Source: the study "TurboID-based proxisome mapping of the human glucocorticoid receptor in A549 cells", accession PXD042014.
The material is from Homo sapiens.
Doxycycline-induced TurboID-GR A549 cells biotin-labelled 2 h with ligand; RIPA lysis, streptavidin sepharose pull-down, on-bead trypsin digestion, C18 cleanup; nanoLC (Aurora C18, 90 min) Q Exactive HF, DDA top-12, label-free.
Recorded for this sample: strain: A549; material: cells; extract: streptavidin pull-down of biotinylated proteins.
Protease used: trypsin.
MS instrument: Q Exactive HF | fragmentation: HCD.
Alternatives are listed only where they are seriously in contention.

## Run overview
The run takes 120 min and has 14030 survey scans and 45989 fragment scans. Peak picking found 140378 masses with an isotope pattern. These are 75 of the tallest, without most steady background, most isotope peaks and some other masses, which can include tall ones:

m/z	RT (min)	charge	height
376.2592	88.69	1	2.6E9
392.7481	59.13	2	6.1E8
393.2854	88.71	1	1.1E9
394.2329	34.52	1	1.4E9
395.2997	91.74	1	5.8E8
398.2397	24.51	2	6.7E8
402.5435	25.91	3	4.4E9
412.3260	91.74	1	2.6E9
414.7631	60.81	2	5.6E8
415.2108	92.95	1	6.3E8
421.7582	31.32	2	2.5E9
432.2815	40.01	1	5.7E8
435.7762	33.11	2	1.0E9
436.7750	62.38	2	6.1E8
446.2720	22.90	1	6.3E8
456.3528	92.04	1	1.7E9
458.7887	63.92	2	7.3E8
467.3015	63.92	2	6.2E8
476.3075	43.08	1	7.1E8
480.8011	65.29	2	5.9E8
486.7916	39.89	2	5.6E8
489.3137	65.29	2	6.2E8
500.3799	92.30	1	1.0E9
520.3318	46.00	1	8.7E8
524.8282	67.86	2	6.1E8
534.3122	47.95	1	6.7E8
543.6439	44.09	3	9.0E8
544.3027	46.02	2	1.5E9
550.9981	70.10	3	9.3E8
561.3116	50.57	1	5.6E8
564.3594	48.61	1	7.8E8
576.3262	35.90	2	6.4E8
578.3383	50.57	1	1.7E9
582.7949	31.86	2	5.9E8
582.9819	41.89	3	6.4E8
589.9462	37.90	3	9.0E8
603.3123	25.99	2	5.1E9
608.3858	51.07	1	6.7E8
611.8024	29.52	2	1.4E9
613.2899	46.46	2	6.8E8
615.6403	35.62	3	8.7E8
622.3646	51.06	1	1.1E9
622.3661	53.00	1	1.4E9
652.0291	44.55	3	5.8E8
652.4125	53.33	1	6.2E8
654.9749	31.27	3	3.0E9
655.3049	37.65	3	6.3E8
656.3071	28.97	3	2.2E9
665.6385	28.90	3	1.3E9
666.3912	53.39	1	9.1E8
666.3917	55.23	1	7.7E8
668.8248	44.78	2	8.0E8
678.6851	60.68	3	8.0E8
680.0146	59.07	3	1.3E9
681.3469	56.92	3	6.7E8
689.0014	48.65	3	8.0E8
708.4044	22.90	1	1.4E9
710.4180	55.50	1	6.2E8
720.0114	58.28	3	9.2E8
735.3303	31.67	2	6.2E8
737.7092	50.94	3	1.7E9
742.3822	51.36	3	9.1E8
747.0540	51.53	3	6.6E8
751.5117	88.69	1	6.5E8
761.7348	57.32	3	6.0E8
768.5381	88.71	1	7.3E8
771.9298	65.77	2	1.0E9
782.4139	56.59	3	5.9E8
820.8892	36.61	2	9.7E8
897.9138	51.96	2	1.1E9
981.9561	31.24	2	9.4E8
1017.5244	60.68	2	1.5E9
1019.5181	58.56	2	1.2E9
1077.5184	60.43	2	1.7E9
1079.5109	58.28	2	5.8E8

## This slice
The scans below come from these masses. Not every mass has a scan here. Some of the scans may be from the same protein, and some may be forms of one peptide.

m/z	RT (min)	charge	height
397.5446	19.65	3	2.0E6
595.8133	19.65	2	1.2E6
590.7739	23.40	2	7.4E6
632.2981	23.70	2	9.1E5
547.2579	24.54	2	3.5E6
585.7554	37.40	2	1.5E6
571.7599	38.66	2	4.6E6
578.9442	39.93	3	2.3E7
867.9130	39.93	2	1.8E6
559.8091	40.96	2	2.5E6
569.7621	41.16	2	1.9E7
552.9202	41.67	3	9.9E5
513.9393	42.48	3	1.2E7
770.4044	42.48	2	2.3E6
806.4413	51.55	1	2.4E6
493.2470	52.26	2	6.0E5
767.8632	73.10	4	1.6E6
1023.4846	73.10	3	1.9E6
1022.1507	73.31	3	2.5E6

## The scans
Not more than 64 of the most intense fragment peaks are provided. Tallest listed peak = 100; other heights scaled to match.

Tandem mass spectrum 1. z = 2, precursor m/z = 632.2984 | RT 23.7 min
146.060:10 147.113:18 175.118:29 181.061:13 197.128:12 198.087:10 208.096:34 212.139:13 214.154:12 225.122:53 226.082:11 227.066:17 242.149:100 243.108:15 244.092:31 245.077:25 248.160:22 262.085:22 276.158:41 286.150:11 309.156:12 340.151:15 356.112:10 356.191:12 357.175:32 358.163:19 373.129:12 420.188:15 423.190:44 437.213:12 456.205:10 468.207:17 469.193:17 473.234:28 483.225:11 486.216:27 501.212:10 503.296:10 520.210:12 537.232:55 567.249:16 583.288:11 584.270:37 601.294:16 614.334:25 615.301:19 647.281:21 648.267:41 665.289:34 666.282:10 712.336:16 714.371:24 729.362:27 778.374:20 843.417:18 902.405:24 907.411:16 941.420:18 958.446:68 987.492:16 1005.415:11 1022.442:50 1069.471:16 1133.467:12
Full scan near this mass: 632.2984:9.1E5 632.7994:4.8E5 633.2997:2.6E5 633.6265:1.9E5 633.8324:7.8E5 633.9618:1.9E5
Matched peaks: {"423.19": "y3", "537.23": "y4", "665.29": "y5", "778.37": "y6", "907.41": "y7", "1022.44": "y8", "242.15": "b2", "357.18": "b3", "486.22": "b4", "473.23": "y4-CH4SO", "520.21": "y4-NH3", "601.29": "y5-CH4SO", "647.28": "y5-H2O", "648.27": "y5-NH3", "714.37": "y6-CH4SO", "843.42": "y7-CH4SO", "958.45": "y8-CH4SO", "1005.42": "y8-NH3", "1133.47": "y9-NH3", "225.12": "b2-NH3", "340.15": "b3-NH3", "468.21": "b4-H2O", "469.19": "b4-NH3", "214.15": "a2", "227.07": "int(DE-H2O)", "243.11": "int(QN)", "244.09": "int(QD)", "245.08": "int(DE)", "262.09": "int(NM[Oxidation])", "356.19": "int(IQN)"}
ID: LQDEIQNM[Oxidation]KE [0.99]
Protein: Vimentin (VIM, P08670)

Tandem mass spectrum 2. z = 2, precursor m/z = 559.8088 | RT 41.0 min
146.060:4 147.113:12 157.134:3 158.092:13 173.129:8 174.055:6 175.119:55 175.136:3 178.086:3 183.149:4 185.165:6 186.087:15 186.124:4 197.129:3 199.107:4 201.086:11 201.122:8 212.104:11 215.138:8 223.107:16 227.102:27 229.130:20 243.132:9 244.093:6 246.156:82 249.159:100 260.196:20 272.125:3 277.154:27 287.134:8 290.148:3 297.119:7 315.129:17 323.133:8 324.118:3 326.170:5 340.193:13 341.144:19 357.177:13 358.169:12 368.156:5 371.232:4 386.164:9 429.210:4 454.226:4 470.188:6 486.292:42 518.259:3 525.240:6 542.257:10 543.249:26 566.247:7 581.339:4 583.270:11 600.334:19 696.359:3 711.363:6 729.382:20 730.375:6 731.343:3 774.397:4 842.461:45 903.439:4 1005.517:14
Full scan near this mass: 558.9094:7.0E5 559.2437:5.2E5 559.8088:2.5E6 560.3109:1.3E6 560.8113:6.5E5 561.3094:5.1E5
Matched peaks: {"147.11": "y1", "260.20": "y2", "486.29": "y4", "600.33": "y5", "729.38": "y6", "842.46": "y7", "1005.52": "y8", "277.15": "b2", "730.38": "b6", "371.23": "y3-H2O", "711.36": "y6-H2O", "249.16": "a2", "323.13": "int(ENP-H2O)", "341.14": "int(ENP)", "357.18": "int(LEN)", "454.23": "int(LENP)", "470.19": "int(ENPE)"}
ID: LYLENPEIK [0.99]
Protein: Protein-glutamine gamma-glutamyltransferase 2 (TGM2, P21980)

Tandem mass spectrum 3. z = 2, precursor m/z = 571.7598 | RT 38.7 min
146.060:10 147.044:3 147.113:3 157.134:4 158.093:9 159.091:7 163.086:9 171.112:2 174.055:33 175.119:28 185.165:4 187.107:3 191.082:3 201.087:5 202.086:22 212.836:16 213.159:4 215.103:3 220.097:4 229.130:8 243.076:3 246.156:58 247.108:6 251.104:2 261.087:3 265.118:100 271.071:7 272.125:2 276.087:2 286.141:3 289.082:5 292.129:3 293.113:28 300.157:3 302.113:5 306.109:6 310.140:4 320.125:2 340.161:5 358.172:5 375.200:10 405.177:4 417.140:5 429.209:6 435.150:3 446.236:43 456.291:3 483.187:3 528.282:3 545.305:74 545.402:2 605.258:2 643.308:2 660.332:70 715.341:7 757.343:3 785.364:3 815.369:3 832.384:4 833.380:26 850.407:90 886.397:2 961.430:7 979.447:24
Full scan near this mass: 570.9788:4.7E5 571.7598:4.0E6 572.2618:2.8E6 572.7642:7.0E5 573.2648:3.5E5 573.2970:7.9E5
Matched peaks: {"175.12": "y1", "246.16": "y2", "375.20": "y3", "446.24": "y4", "545.31": "y5", "660.33": "y6", "850.41": "y7", "979.45": "y8", "293.11": "b2", "483.19": "b3", "158.09": "y1-NH3", "229.13": "y2-NH3", "358.17": "y3-NH3", "429.21": "y4-NH3", "528.28": "y5-NH3", "643.31": "y6-NH3", "833.38": "y7-NH3", "961.43": "y8-H2O", "265.12": "a2", "171.11": "int(VA)", "187.11": "int(DV-CO)", "201.09": "int(AE)", "215.10": "int(DV)", "272.13": "int(AEA)", "286.14": "int(DVA)", "292.13": "int(EW[Trp->Kynurenin]-CO)", "300.16": "int(VAE)", "302.11": "int(EW[Trp->Kynurenin]-H2O)", "306.11": "int(W[Trp->Kynurenin]D)", "320.13": "int(EW[Trp->Kynurenin])", "405.18": "int(W[Trp->Kynurenin]DV)", "417.14": "int(EW[Trp->Kynurenin]D-H2O)", "435.15": "int(EW[Trp->Kynurenin]D)", "159.09": "immonium W"}
ID: YEW[Trp->Kynurenin]DVAEAR [0.90]
Protein: Elongation factor 2 (EEF2, P13639)

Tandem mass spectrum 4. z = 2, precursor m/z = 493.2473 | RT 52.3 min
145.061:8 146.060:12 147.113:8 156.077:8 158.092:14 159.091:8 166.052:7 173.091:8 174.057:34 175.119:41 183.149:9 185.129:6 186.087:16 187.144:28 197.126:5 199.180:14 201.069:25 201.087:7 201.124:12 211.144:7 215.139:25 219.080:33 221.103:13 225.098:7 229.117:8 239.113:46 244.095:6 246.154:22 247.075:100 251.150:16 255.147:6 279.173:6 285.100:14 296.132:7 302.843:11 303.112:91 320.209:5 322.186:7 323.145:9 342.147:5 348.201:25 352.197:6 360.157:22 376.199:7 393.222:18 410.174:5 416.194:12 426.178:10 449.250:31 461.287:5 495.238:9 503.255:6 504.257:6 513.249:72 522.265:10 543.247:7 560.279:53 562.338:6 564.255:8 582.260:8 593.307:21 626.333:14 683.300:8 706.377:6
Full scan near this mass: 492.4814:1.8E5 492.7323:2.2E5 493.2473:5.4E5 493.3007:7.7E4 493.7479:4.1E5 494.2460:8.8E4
Matched peaks: {"166.05": "y1", "303.11": "y2", "416.19": "y3", "513.25": "y4", "626.33": "y5", "247.08": "b2", "360.16": "b3", "239.11": "y2-CH4SO", "285.10": "y2-H2O", "352.20": "y3-CH4SO", "449.25": "y4-CH4SO", "495.24": "y4-H2O", "342.15": "b3-H2O", "219.08": "a2", "348.20": "int(PLH)", "461.29": "int(LPLH)"}
ID: MDLLPLHM[Oxidation] [0.98]
Protein: Protein-glutamine gamma-glutamyltransferase 2 (TGM2, P21980)

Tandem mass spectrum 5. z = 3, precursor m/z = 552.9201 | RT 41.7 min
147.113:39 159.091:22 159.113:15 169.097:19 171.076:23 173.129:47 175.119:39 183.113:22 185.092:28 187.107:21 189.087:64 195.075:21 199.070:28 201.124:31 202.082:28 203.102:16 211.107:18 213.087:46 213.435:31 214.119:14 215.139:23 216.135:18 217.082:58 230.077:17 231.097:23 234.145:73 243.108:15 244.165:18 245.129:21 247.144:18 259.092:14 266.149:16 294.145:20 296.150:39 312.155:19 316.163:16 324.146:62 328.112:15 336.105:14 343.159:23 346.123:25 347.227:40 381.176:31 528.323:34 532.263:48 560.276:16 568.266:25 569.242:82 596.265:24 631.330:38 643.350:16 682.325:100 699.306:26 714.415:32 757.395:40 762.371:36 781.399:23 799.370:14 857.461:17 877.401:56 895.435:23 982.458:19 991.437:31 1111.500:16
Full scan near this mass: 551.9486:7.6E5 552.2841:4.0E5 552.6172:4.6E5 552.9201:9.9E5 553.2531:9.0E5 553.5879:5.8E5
Matched peaks: {"147.11": "y1", "234.15": "y2", "347.23": "y3", "569.24": "y4", "682.33": "y5", "781.40": "y6", "895.44": "y7", "982.46": "y8", "1111.50": "y9", "231.10": "b2", "216.14": "y2-H2O", "213.09": "b2-H2O", "312.16": "b3-H2O", "203.10": "a2", "328.11": "int(SEE-H2O)", "346.12": "int(SEE)"}
ID: ETVSEESNVLC[Cysteinyl]LSK [0.90]
Protein: Elongation factor 2 (EEF2, P13639)

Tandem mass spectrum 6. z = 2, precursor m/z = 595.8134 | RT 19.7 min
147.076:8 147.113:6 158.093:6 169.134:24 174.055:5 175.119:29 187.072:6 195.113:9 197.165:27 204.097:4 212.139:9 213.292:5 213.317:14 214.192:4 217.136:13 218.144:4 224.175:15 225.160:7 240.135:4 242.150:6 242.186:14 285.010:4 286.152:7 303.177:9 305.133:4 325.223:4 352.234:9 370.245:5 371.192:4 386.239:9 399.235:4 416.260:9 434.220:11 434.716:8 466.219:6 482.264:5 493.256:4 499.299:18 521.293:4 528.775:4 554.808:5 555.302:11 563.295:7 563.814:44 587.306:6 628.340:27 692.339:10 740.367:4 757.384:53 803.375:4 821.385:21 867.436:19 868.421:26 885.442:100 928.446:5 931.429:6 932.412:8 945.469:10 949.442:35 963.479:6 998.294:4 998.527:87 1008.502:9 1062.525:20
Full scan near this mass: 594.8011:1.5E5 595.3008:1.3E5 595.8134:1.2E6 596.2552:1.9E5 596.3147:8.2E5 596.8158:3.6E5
Matched peaks: {"175.12": "y1", "303.18": "y2", "416.26": "y3", "563.30": "y4", "692.34": "y5", "821.39": "y6", "949.44": "y7", "1062.53": "y8", "242.19": "b2", "370.25": "b3", "158.09": "y1-NH3", "286.15": "y2-NH3", "399.24": "y3-NH3", "499.30": "y4-CH4SO", "628.34": "y5-CH4SO", "757.38": "y6-CH4SO", "803.38": "y6-H2O", "885.44": "y7-CH4SO", "931.43": "y7-H2O", "932.41": "y7-NH3", "466.22": "y7-H2O 2+", "998.53": "y8-CH4SO", "224.18": "b2-H2O", "225.16": "b2-NH3", "352.23": "b3-H2O", "482.26": "b4-NH3", "214.19": "a2", "563.81": "precursor-CH4SO 2+", "371.19": "int(LQE)"}
ID: KLQEEM[Oxidation]LQR [0.99]
Protein: Vimentin (VIM, P08670)

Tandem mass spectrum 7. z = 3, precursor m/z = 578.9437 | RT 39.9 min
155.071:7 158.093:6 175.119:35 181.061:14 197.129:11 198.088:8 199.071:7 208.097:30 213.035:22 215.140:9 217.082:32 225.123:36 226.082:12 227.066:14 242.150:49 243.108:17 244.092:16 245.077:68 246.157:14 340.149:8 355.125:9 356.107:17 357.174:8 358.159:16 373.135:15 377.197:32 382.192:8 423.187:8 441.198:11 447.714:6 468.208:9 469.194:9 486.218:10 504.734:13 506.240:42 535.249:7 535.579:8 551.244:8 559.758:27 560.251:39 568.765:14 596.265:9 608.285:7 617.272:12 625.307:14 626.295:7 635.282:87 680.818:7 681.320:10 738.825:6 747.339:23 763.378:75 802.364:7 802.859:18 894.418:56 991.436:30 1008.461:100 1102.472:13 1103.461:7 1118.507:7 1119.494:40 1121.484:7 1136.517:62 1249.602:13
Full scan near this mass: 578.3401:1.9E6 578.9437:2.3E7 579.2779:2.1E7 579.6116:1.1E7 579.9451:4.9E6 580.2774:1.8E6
Compared with scan 1, this peptide measures about 471.23 Da heavier. The peaks in common include that scan's b2, b3 and b4. Moved by the same mass: scan 1's y3 to 894.42 (y7 here), y4 to 1008.46 (y8 here), y5 to 1136.52 (y9 here), y6 to 1249.60 (y10 here).
Matched peaks: {"175.12": "y1", "246.16": "y2", "377.20": "y3", "506.24": "y4", "635.28": "y5", "763.38": "y6", "382.19": "y6 2+", "894.42": "y7", "447.71": "y7 2+", "1008.46": "y8", "504.73": "y8 2+", "1136.52": "y9", "568.77": "y9 2+", "1249.60": "y10", "625.31": "y10 2+", "747.34": "y12 2+", "242.15": "b2", "357.17": "b3", "486.22": "b4", "158.09": "y1-NH3", "617.27": "y5-H2O", "991.44": "y8-NH3", "1118.51": "y9-H2O", "1119.49": "y9-NH3", "559.76": "y9-H2O 2+", "560.25": "y9-NH3 2+", "680.82": "y11-H2O 2+", "681.32": "y11-NH3 2+", "738.83": "y12-NH3 2+", "802.36": "y13-H2O 2+", "802.86": "y13-NH3 2+", "225.12": "b2-NH3", "340.15": "b3-NH3", "468.21": "b4-H2O", "469.19": "b4-NH3", "217.08": "int(DE-CO)", "227.07": "int(DE-H2O)", "243.11": "int(QN)", "244.09": "int(QD)", "245.08": "int(DE)", "355.13": "int(QDE-H2O)", "358.16": "int(DEI)", "373.14": "int(QDE)"}
ID: LQDEIQNMKEEMAR [0.99]
Protein: Vimentin (VIM, P08670)

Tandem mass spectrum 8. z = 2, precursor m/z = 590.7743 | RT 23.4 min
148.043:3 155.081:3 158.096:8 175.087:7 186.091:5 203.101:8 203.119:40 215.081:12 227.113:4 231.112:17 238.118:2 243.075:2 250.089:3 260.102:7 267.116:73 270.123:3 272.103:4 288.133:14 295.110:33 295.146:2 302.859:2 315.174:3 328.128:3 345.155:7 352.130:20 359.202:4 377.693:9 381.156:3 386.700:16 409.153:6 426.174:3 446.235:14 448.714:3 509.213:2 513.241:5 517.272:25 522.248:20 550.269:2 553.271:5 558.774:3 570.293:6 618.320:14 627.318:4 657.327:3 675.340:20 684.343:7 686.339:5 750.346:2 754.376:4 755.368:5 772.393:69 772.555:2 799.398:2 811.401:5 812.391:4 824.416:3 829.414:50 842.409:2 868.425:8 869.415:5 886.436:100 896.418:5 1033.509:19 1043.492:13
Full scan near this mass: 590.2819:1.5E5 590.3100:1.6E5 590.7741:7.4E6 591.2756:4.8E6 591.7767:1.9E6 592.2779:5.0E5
Matched peaks: {"203.10": "y2", "359.20": "y3", "446.24": "y4", "517.27": "y5", "618.32": "y6", "675.34": "y7", "772.39": "y8", "386.70": "y8 2+", "829.41": "y9", "886.44": "y10", "1033.51": "y11", "295.11": "b2", "352.13": "b3", "409.15": "b4", "657.33": "y7-H2O", "754.38": "y8-H2O", "755.37": "y8-NH3", "377.69": "y8-H2O 2+", "811.40": "y9-H2O", "812.39": "y9-NH3", "868.43": "y10-H2O", "869.42": "y10-NH3", "231.11": "b2-CH4SO", "288.13": "b3-CH4SO", "345.16": "b4-CH4SO", "267.12": "a2", "381.16": "a4", "558.77": "precursor-CH4SO 2+", "155.08": "int(GP)", "315.17": "int(ASR)"}
ID: M[Oxidation]FGGPGTASRPS [0.99]
Protein: Vimentin (VIM, P08670)

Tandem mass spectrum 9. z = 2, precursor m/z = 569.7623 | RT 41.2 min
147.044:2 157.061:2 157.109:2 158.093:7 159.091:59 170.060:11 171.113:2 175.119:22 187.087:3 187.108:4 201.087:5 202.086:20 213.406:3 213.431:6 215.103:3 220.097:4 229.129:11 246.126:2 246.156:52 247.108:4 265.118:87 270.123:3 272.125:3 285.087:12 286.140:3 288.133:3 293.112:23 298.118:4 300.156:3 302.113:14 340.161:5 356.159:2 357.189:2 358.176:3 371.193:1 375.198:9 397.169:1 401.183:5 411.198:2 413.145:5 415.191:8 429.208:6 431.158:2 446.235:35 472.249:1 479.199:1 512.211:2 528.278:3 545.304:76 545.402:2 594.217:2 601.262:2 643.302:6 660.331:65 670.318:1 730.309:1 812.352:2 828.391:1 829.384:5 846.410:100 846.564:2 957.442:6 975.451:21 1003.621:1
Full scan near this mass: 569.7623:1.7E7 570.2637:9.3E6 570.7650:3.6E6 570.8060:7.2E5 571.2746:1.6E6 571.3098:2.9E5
Compared with scan 3, the neutral mass is about 4.00 Da lighter. The peaks in common include scan 3's b2, y1, y2, y3, y4, y5 and y6. Moved by the same mass: that scan's y7 to 846.41, y8 to 975.45.
Matched peaks: {"175.12": "y1", "246.16": "y2", "375.20": "y3", "446.24": "y4", "545.30": "y5", "660.33": "y6", "846.41": "y7", "975.45": "y8", "293.11": "b2", "594.22": "b4", "157.11": "y1-H2O", "158.09": "y1-NH3", "229.13": "y2-NH3", "357.19": "y3-H2O", "358.18": "y3-NH3", "429.21": "y4-NH3", "528.28": "y5-NH3", "643.30": "y6-NH3", "828.39": "y7-H2O", "829.38": "y7-NH3", "415.19": "y7-NH3 2+", "957.44": "y8-H2O", "265.12": "a2", "171.11": "int(VA)", "187.11": "int(DV-CO)", "201.09": "int(AE)", "215.10": "int(DV)", "272.13": "int(AEA)", "286.14": "int(DVA)", "300.16": "int(VAE)", "302.11": "int(WD)", "371.19": "int(VAEA)", "401.18": "int(WDV)", "413.15": "int(EWD-H2O)", "431.16": "int(EWD)", "159.09": "immonium W"}
ID: YEWDVAEAR [0.99]
Protein: Elongation factor 2 (EEF2, P13639)

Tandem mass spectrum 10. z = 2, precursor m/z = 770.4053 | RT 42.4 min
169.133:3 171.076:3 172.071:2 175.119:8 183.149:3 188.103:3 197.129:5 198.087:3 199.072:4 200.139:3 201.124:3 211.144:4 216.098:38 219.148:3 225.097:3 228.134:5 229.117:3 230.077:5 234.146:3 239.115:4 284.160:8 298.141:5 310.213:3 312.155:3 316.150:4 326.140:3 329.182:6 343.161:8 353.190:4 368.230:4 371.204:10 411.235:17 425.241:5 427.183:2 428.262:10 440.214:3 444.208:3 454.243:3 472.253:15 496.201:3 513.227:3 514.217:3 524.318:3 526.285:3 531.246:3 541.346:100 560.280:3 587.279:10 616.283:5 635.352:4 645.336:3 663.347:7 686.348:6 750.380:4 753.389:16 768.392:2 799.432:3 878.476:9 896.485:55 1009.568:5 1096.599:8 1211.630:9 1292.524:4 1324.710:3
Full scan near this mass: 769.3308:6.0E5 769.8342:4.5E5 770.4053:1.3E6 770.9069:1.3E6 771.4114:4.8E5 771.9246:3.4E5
Matched peaks: {"234.15": "y2", "371.20": "y3", "472.25": "y4", "587.28": "y5", "686.35": "y6", "799.43": "y7", "896.49": "y8", "1009.57": "y9", "1096.60": "y10", "1211.63": "y11", "1324.71": "y12", "216.10": "b2", "329.18": "b3", "444.21": "b4", "531.25": "b5", "353.19": "y3-H2O", "454.24": "y4-H2O", "878.48": "y8-H2O", "198.09": "b2-H2O", "199.07": "b2-NH3", "312.16": "b3-NH3", "427.18": "b4-NH3", "513.23": "b5-H2O", "514.22": "b5-NH3", "188.10": "a2", "183.15": "int(LP-CO)", "200.14": "int(NL-CO)", "201.12": "int(SL)", "211.14": "int(LP)", "225.10": "int(HS)", "228.13": "int(NL)", "229.12": "int(LD)", "239.12": "int(TH)", "298.14": "int(LDS-H2O)", "310.21": "int(PLV)", "316.15": "int(LDS)", "343.16": "int(NLD)", "425.24": "int(PLVD)", "526.29": "int(PLVDT)", "663.35": "int(PLVDTH)"}
ID: TNLDSLPLVDTHSK [0.99]
Protein: Vimentin (VIM, P08670)

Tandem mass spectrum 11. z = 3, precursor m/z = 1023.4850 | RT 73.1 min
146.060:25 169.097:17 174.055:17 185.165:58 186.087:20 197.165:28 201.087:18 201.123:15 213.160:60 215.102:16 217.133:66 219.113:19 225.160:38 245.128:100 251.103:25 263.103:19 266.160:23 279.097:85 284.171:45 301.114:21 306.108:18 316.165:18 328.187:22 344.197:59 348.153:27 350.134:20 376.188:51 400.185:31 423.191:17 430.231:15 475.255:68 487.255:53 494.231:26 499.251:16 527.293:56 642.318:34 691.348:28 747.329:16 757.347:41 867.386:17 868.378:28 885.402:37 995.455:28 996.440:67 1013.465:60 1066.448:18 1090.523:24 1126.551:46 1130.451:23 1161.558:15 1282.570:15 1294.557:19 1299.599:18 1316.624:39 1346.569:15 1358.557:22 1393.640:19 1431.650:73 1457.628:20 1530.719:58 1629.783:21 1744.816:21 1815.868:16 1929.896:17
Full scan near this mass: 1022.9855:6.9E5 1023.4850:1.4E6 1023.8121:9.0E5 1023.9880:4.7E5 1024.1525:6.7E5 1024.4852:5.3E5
Matched peaks: {"284.17": "y2", "527.29": "y5", "642.32": "y6", "757.35": "y7", "885.40": "y8", "1013.47": "y9", "1126.55": "y10", "1316.62": "y11", "1431.65": "y12", "1530.72": "y13", "1629.78": "y14", "1744.82": "y15", "1929.90": "y17", "279.10": "b2", "350.13": "b3", "266.16": "y2-H2O", "868.38": "y8-NH3", "995.46": "y9-H2O", "996.44": "y9-NH3", "1299.60": "y11-NH3", "251.10": "a2", "169.10": "int(AP)", "186.09": "int(NA)", "201.09": "int(AE)", "215.10": "int(DV)", "217.13": "int(PF-CO)", "219.11": "int(FA)", "245.13": "int(PF)", "301.11": "int(NAD)", "306.11": "int(DW[Trp->Kynurenin])", "316.17": "int(APF)", "344.20": "int(PFV)", "348.15": "int(FAE)", "400.19": "int(VNAD)", "691.35": "int(PFVFAE)"}
ID: YDAPFVFAEVNADVVDW[Trp->Kynurenin]IQQDDGSVHK [0.90]
Protein: Protein-glutamine gamma-glutamyltransferase 2 (TGM2, P21980)

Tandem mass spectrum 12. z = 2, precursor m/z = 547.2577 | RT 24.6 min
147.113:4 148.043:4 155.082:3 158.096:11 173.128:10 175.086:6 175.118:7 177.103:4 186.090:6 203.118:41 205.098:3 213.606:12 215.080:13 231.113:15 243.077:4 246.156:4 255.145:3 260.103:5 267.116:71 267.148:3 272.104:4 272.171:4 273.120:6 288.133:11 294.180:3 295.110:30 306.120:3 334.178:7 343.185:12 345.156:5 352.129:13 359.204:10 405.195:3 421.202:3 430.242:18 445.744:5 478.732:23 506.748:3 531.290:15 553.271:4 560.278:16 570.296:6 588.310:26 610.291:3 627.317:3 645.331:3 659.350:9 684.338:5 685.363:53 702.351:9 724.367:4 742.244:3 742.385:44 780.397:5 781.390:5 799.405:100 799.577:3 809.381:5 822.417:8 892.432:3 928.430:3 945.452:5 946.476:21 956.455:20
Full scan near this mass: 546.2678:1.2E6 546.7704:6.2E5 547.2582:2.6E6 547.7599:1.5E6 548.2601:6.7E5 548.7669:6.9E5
Against scan 8, the neutral mass is about 87.03 Da lighter. The peaks in common include scan 8's b2 and b3. Moved by the same mass: scan 8's y3 to 272.17 (y2 here), y4 to 359.20 (y3 here), y5 to 430.24 (y4 here), y6 to 531.29 (y5 here), y7 to 588.31 (y6 here).
Matched peaks: {"272.17": "y2", "359.20": "y3", "430.24": "y4", "531.29": "y5", "588.31": "y6", "685.36": "y7", "343.19": "y7 2+", "742.39": "y8", "799.41": "y9", "946.48": "y10", "295.11": "b2", "352.13": "b3", "255.15": "y2-NH3", "570.30": "y6-H2O", "334.18": "y7-H2O 2+", "724.37": "y8-H2O", "781.39": "y9-H2O", "231.11": "b2-CH4SO", "288.13": "b3-CH4SO", "345.16": "b4-CH4SO", "267.12": "a2", "155.08": "int(GP)", "177.10": "int(FG-CO)", "205.10": "int(FG)"}
ID: M[Oxidation]FGGPGTASRP [0.99]
Protein: Vimentin (VIM, P08670)

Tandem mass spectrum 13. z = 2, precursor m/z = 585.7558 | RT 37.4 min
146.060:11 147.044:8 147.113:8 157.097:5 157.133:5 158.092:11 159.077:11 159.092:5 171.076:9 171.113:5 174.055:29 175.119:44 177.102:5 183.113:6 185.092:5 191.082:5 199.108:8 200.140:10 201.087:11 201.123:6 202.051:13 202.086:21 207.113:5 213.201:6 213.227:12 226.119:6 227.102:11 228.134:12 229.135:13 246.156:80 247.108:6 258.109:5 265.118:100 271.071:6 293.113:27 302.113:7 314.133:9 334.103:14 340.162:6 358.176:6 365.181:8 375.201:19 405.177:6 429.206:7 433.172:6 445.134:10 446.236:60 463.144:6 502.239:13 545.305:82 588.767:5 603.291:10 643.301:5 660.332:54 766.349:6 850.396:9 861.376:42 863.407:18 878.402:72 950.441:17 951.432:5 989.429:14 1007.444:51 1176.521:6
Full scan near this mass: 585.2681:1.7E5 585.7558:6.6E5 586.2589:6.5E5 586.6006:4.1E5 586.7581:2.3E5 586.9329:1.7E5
Relative to scan 9, this peptide measures about 31.99 Da heavier. The peaks in common include that scan's b2, y1, y2, y3, y4, y5 and y6. Moved by the same mass: scan 9's y7 to 878.40, y8 to 1007.44.
Matched peaks: {"175.12": "y1", "246.16": "y2", "375.20": "y3", "446.24": "y4", "545.31": "y5", "660.33": "y6", "878.40": "y7", "1007.44": "y8", "293.11": "b2", "158.09": "y1-NH3", "358.18": "y3-NH3", "429.21": "y4-NH3", "643.30": "y6-NH3", "861.38": "y7-NH3", "989.43": "y8-H2O", "265.12": "a2", "171.11": "int(VA)", "201.09": "int(AE)", "334.10": "int(W[Dioxidation]D)", "433.17": "int(W[Dioxidation]DV)", "445.13": "int(EW[Dioxidation]D-H2O)", "463.14": "int(EW[Dioxidation]D)", "159.09": "immonium W"}
ID: YEW[Dioxidation]DVAEAR [0.90]
Protein: Elongation factor 2 (EEF2, P13639)

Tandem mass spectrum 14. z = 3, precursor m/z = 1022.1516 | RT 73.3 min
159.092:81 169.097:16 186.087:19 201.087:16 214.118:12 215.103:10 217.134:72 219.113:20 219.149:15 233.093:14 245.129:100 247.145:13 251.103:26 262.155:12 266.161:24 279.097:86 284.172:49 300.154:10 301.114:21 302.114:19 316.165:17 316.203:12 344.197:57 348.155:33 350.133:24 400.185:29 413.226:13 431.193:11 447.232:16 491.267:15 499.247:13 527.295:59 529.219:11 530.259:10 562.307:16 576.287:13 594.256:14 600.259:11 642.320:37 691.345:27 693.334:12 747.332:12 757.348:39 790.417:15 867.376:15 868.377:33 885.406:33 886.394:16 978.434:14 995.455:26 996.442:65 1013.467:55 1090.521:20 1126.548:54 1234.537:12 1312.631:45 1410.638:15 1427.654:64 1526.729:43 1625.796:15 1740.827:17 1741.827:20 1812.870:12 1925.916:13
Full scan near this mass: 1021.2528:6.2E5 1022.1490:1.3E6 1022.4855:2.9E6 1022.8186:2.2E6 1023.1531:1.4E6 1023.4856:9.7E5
Relative to scan 11, the neutral mass is about 4.00 Da lighter. Shared peaks include scan 11's b3, y2, y5, y6, y7, y8, y9 and y10. Shifted by that mass: scan 11's y11 to 1312.63, y12 to 1427.65, y13 to 1526.73, y14 to 1625.80, y15 to 1740.83.
Matched peaks: {"284.17": "y2", "527.30": "y5", "642.32": "y6", "757.35": "y7", "885.41": "y8", "1013.47": "y9", "1126.55": "y10", "1312.63": "y11", "1427.65": "y12", "1526.73": "y13", "1625.80": "y14", "1740.83": "y15", "1925.92": "y17", "279.10": "b2", "350.13": "b3", "594.26": "b5", "693.33": "b6", "266.16": "y2-H2O", "868.38": "y8-NH3", "995.46": "y9-H2O", "996.44": "y9-NH3", "1410.64": "y12-NH3", "251.10": "a2", "169.10": "int(AP)", "186.09": "int(NA)", "201.09": "int(AE)", "214.12": "int(VN)", "215.10": "int(DV)", "217.13": "int(PF-CO)", "219.11": "int(FA)", "219.15": "int(FV-CO)", "245.13": "int(PF)", "247.15": "int(FV)", "300.15": "int(AEV)", "301.11": "int(NAD)", "302.11": "int(DW)", "316.17": "int(APF)", "344.20": "int(PFV)", "348.16": "int(FAE)", "400.19": "int(VNAD)", "431.19": "int(DAPF)", "491.27": "int(PFVF)", "562.31": "int(PFVFA)", "691.35": "int(PFVFAE)", "159.09": "immonium W", "1741.83": "y15 M+1"}
ID: YDAPFVFAEVNADVVDWIQQDDGSVHK [0.99]
Protein: Protein-glutamine gamma-glutamyltransferase 2 (TGM2, P21980)

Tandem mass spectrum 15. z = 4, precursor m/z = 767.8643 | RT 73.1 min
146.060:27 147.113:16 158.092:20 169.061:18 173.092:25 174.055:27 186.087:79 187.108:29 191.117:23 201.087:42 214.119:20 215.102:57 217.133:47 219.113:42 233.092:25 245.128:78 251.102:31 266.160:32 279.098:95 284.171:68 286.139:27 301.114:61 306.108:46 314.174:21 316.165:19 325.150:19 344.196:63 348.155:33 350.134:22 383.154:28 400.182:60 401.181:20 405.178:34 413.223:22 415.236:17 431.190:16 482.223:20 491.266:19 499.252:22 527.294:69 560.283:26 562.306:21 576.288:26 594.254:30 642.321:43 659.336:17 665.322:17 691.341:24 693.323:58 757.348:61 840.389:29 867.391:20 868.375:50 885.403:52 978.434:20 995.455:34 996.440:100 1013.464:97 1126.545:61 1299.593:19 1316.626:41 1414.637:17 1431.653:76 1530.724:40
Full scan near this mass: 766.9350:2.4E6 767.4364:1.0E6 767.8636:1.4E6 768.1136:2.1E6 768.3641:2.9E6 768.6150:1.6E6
The same neutral mass as scan 11, in a different charge state and at about the same time. Shared peaks include scan 11's y6, y7, y8, y9, y10, y11, y12 and y13.
Matched peaks: {"147.11": "y1", "284.17": "y2", "527.29": "y5", "642.32": "y6", "757.35": "y7", "885.40": "y8", "1013.46": "y9", "1126.55": "y10", "1316.63": "y11", "1431.65": "y12", "1530.72": "y13", "279.10": "b2", "350.13": "b3", "594.25": "b5", "693.32": "b6", "840.39": "b7", "266.16": "y2-H2O", "867.39": "y8-H2O", "868.38": "y8-NH3", "995.46": "y9-H2O", "996.44": "y9-NH3", "1299.59": "y11-NH3", "1414.64": "y12-NH3", "251.10": "a2", "158.09": "int(NA-CO)", "173.09": "int(AE-CO)", "186.09": "int(NA)", "187.11": "int(SV)", "191.12": "int(FA-CO)", "201.09": "int(AE)", "214.12": "int(VN)", "215.10": "int(DV)", "217.13": "int(PF-CO)", "219.11": "int(FA)", "245.13": "int(PF)", "286.14": "int(ADV)", "301.11": "int(NAD)", "306.11": "int(DW[Trp->Kynurenin])", "316.17": "int(APF)", "344.20": "int(PFV)", "348.16": "int(FAE)", "400.18": "int(VNAD)", "405.18": "int(VDW[Trp->Kynurenin])", "415.24": "int(APFV)", "431.19": "int(DAPF)", "491.27": "int(PFVF)", "560.28": "int(W[Trp->Kynurenin]IQQ)", "562.31": "int(PFVFA)", "691.34": "int(PFVFAE)"}
ID: YDAPFVFAEVNADVVDW[Trp->Kynurenin]IQQDDGSVHK [0.90]
Protein: Protein-glutamine gamma-glutamyltransferase 2 (TGM2, P21980)

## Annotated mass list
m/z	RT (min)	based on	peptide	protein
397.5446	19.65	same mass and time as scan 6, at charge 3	KLQEEM[Oxidation]LQR	VIM
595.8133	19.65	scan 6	KLQEEM[Oxidation]LQR	VIM
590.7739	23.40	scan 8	M[Oxidation]FGGPGTASRPS	VIM
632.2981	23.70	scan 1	LQDEIQNM[Oxidation]KE	VIM
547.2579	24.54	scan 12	M[Oxidation]FGGPGTASRP	VIM
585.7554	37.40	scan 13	YEW[Dioxidation]DVAEAR	EEF2
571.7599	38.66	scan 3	YEW[Trp->Kynurenin]DVAEAR	EEF2
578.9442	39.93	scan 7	LQDEIQNMKEEMAR	VIM
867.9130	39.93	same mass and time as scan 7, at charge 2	LQDEIQNMKEEMAR	VIM
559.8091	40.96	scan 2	LYLENPEIK	TGM2
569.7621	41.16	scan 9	YEWDVAEAR	EEF2
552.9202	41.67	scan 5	ETVSEESNVLC[Cysteinyl]LSK	EEF2
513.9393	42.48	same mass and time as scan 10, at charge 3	TNLDSLPLVDTHSK	VIM
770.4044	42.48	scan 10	TNLDSLPLVDTHSK	VIM
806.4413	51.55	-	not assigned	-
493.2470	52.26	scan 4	MDLLPLHM[Oxidation]	TGM2
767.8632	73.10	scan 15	YDAPFVFAEVNADVVDW[Trp->Kynurenin]IQQDDGSVHK	TGM2
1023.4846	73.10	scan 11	YDAPFVFAEVNADVVDW[Trp->Kynurenin]IQQDDGSVHK	TGM2
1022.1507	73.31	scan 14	YDAPFVFAEVNADVVDWIQQDDGSVHK	TGM2

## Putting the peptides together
- Scans 1, 6, 7, 8, 10 and 12: 6 peptides of Vimentin (VIM, P08670). These scans cover residues 14-25, 188-196, 365-378 and 426-439 of its 466 residues.
- Scans 2, 4, 11, 14 and 15: 3 peptides of Protein-glutamine gamma-glutamyltransferase 2 (TGM2, P21980). These scans cover residues 388-414, 582-590 and 652-659 of its 687 residues.
- Scans 3, 5, 9 and 13: 2 peptides of Elongation factor 2 (EEF2, P13639). These scans cover residues 581-594 and 639-647 of its 858 residues.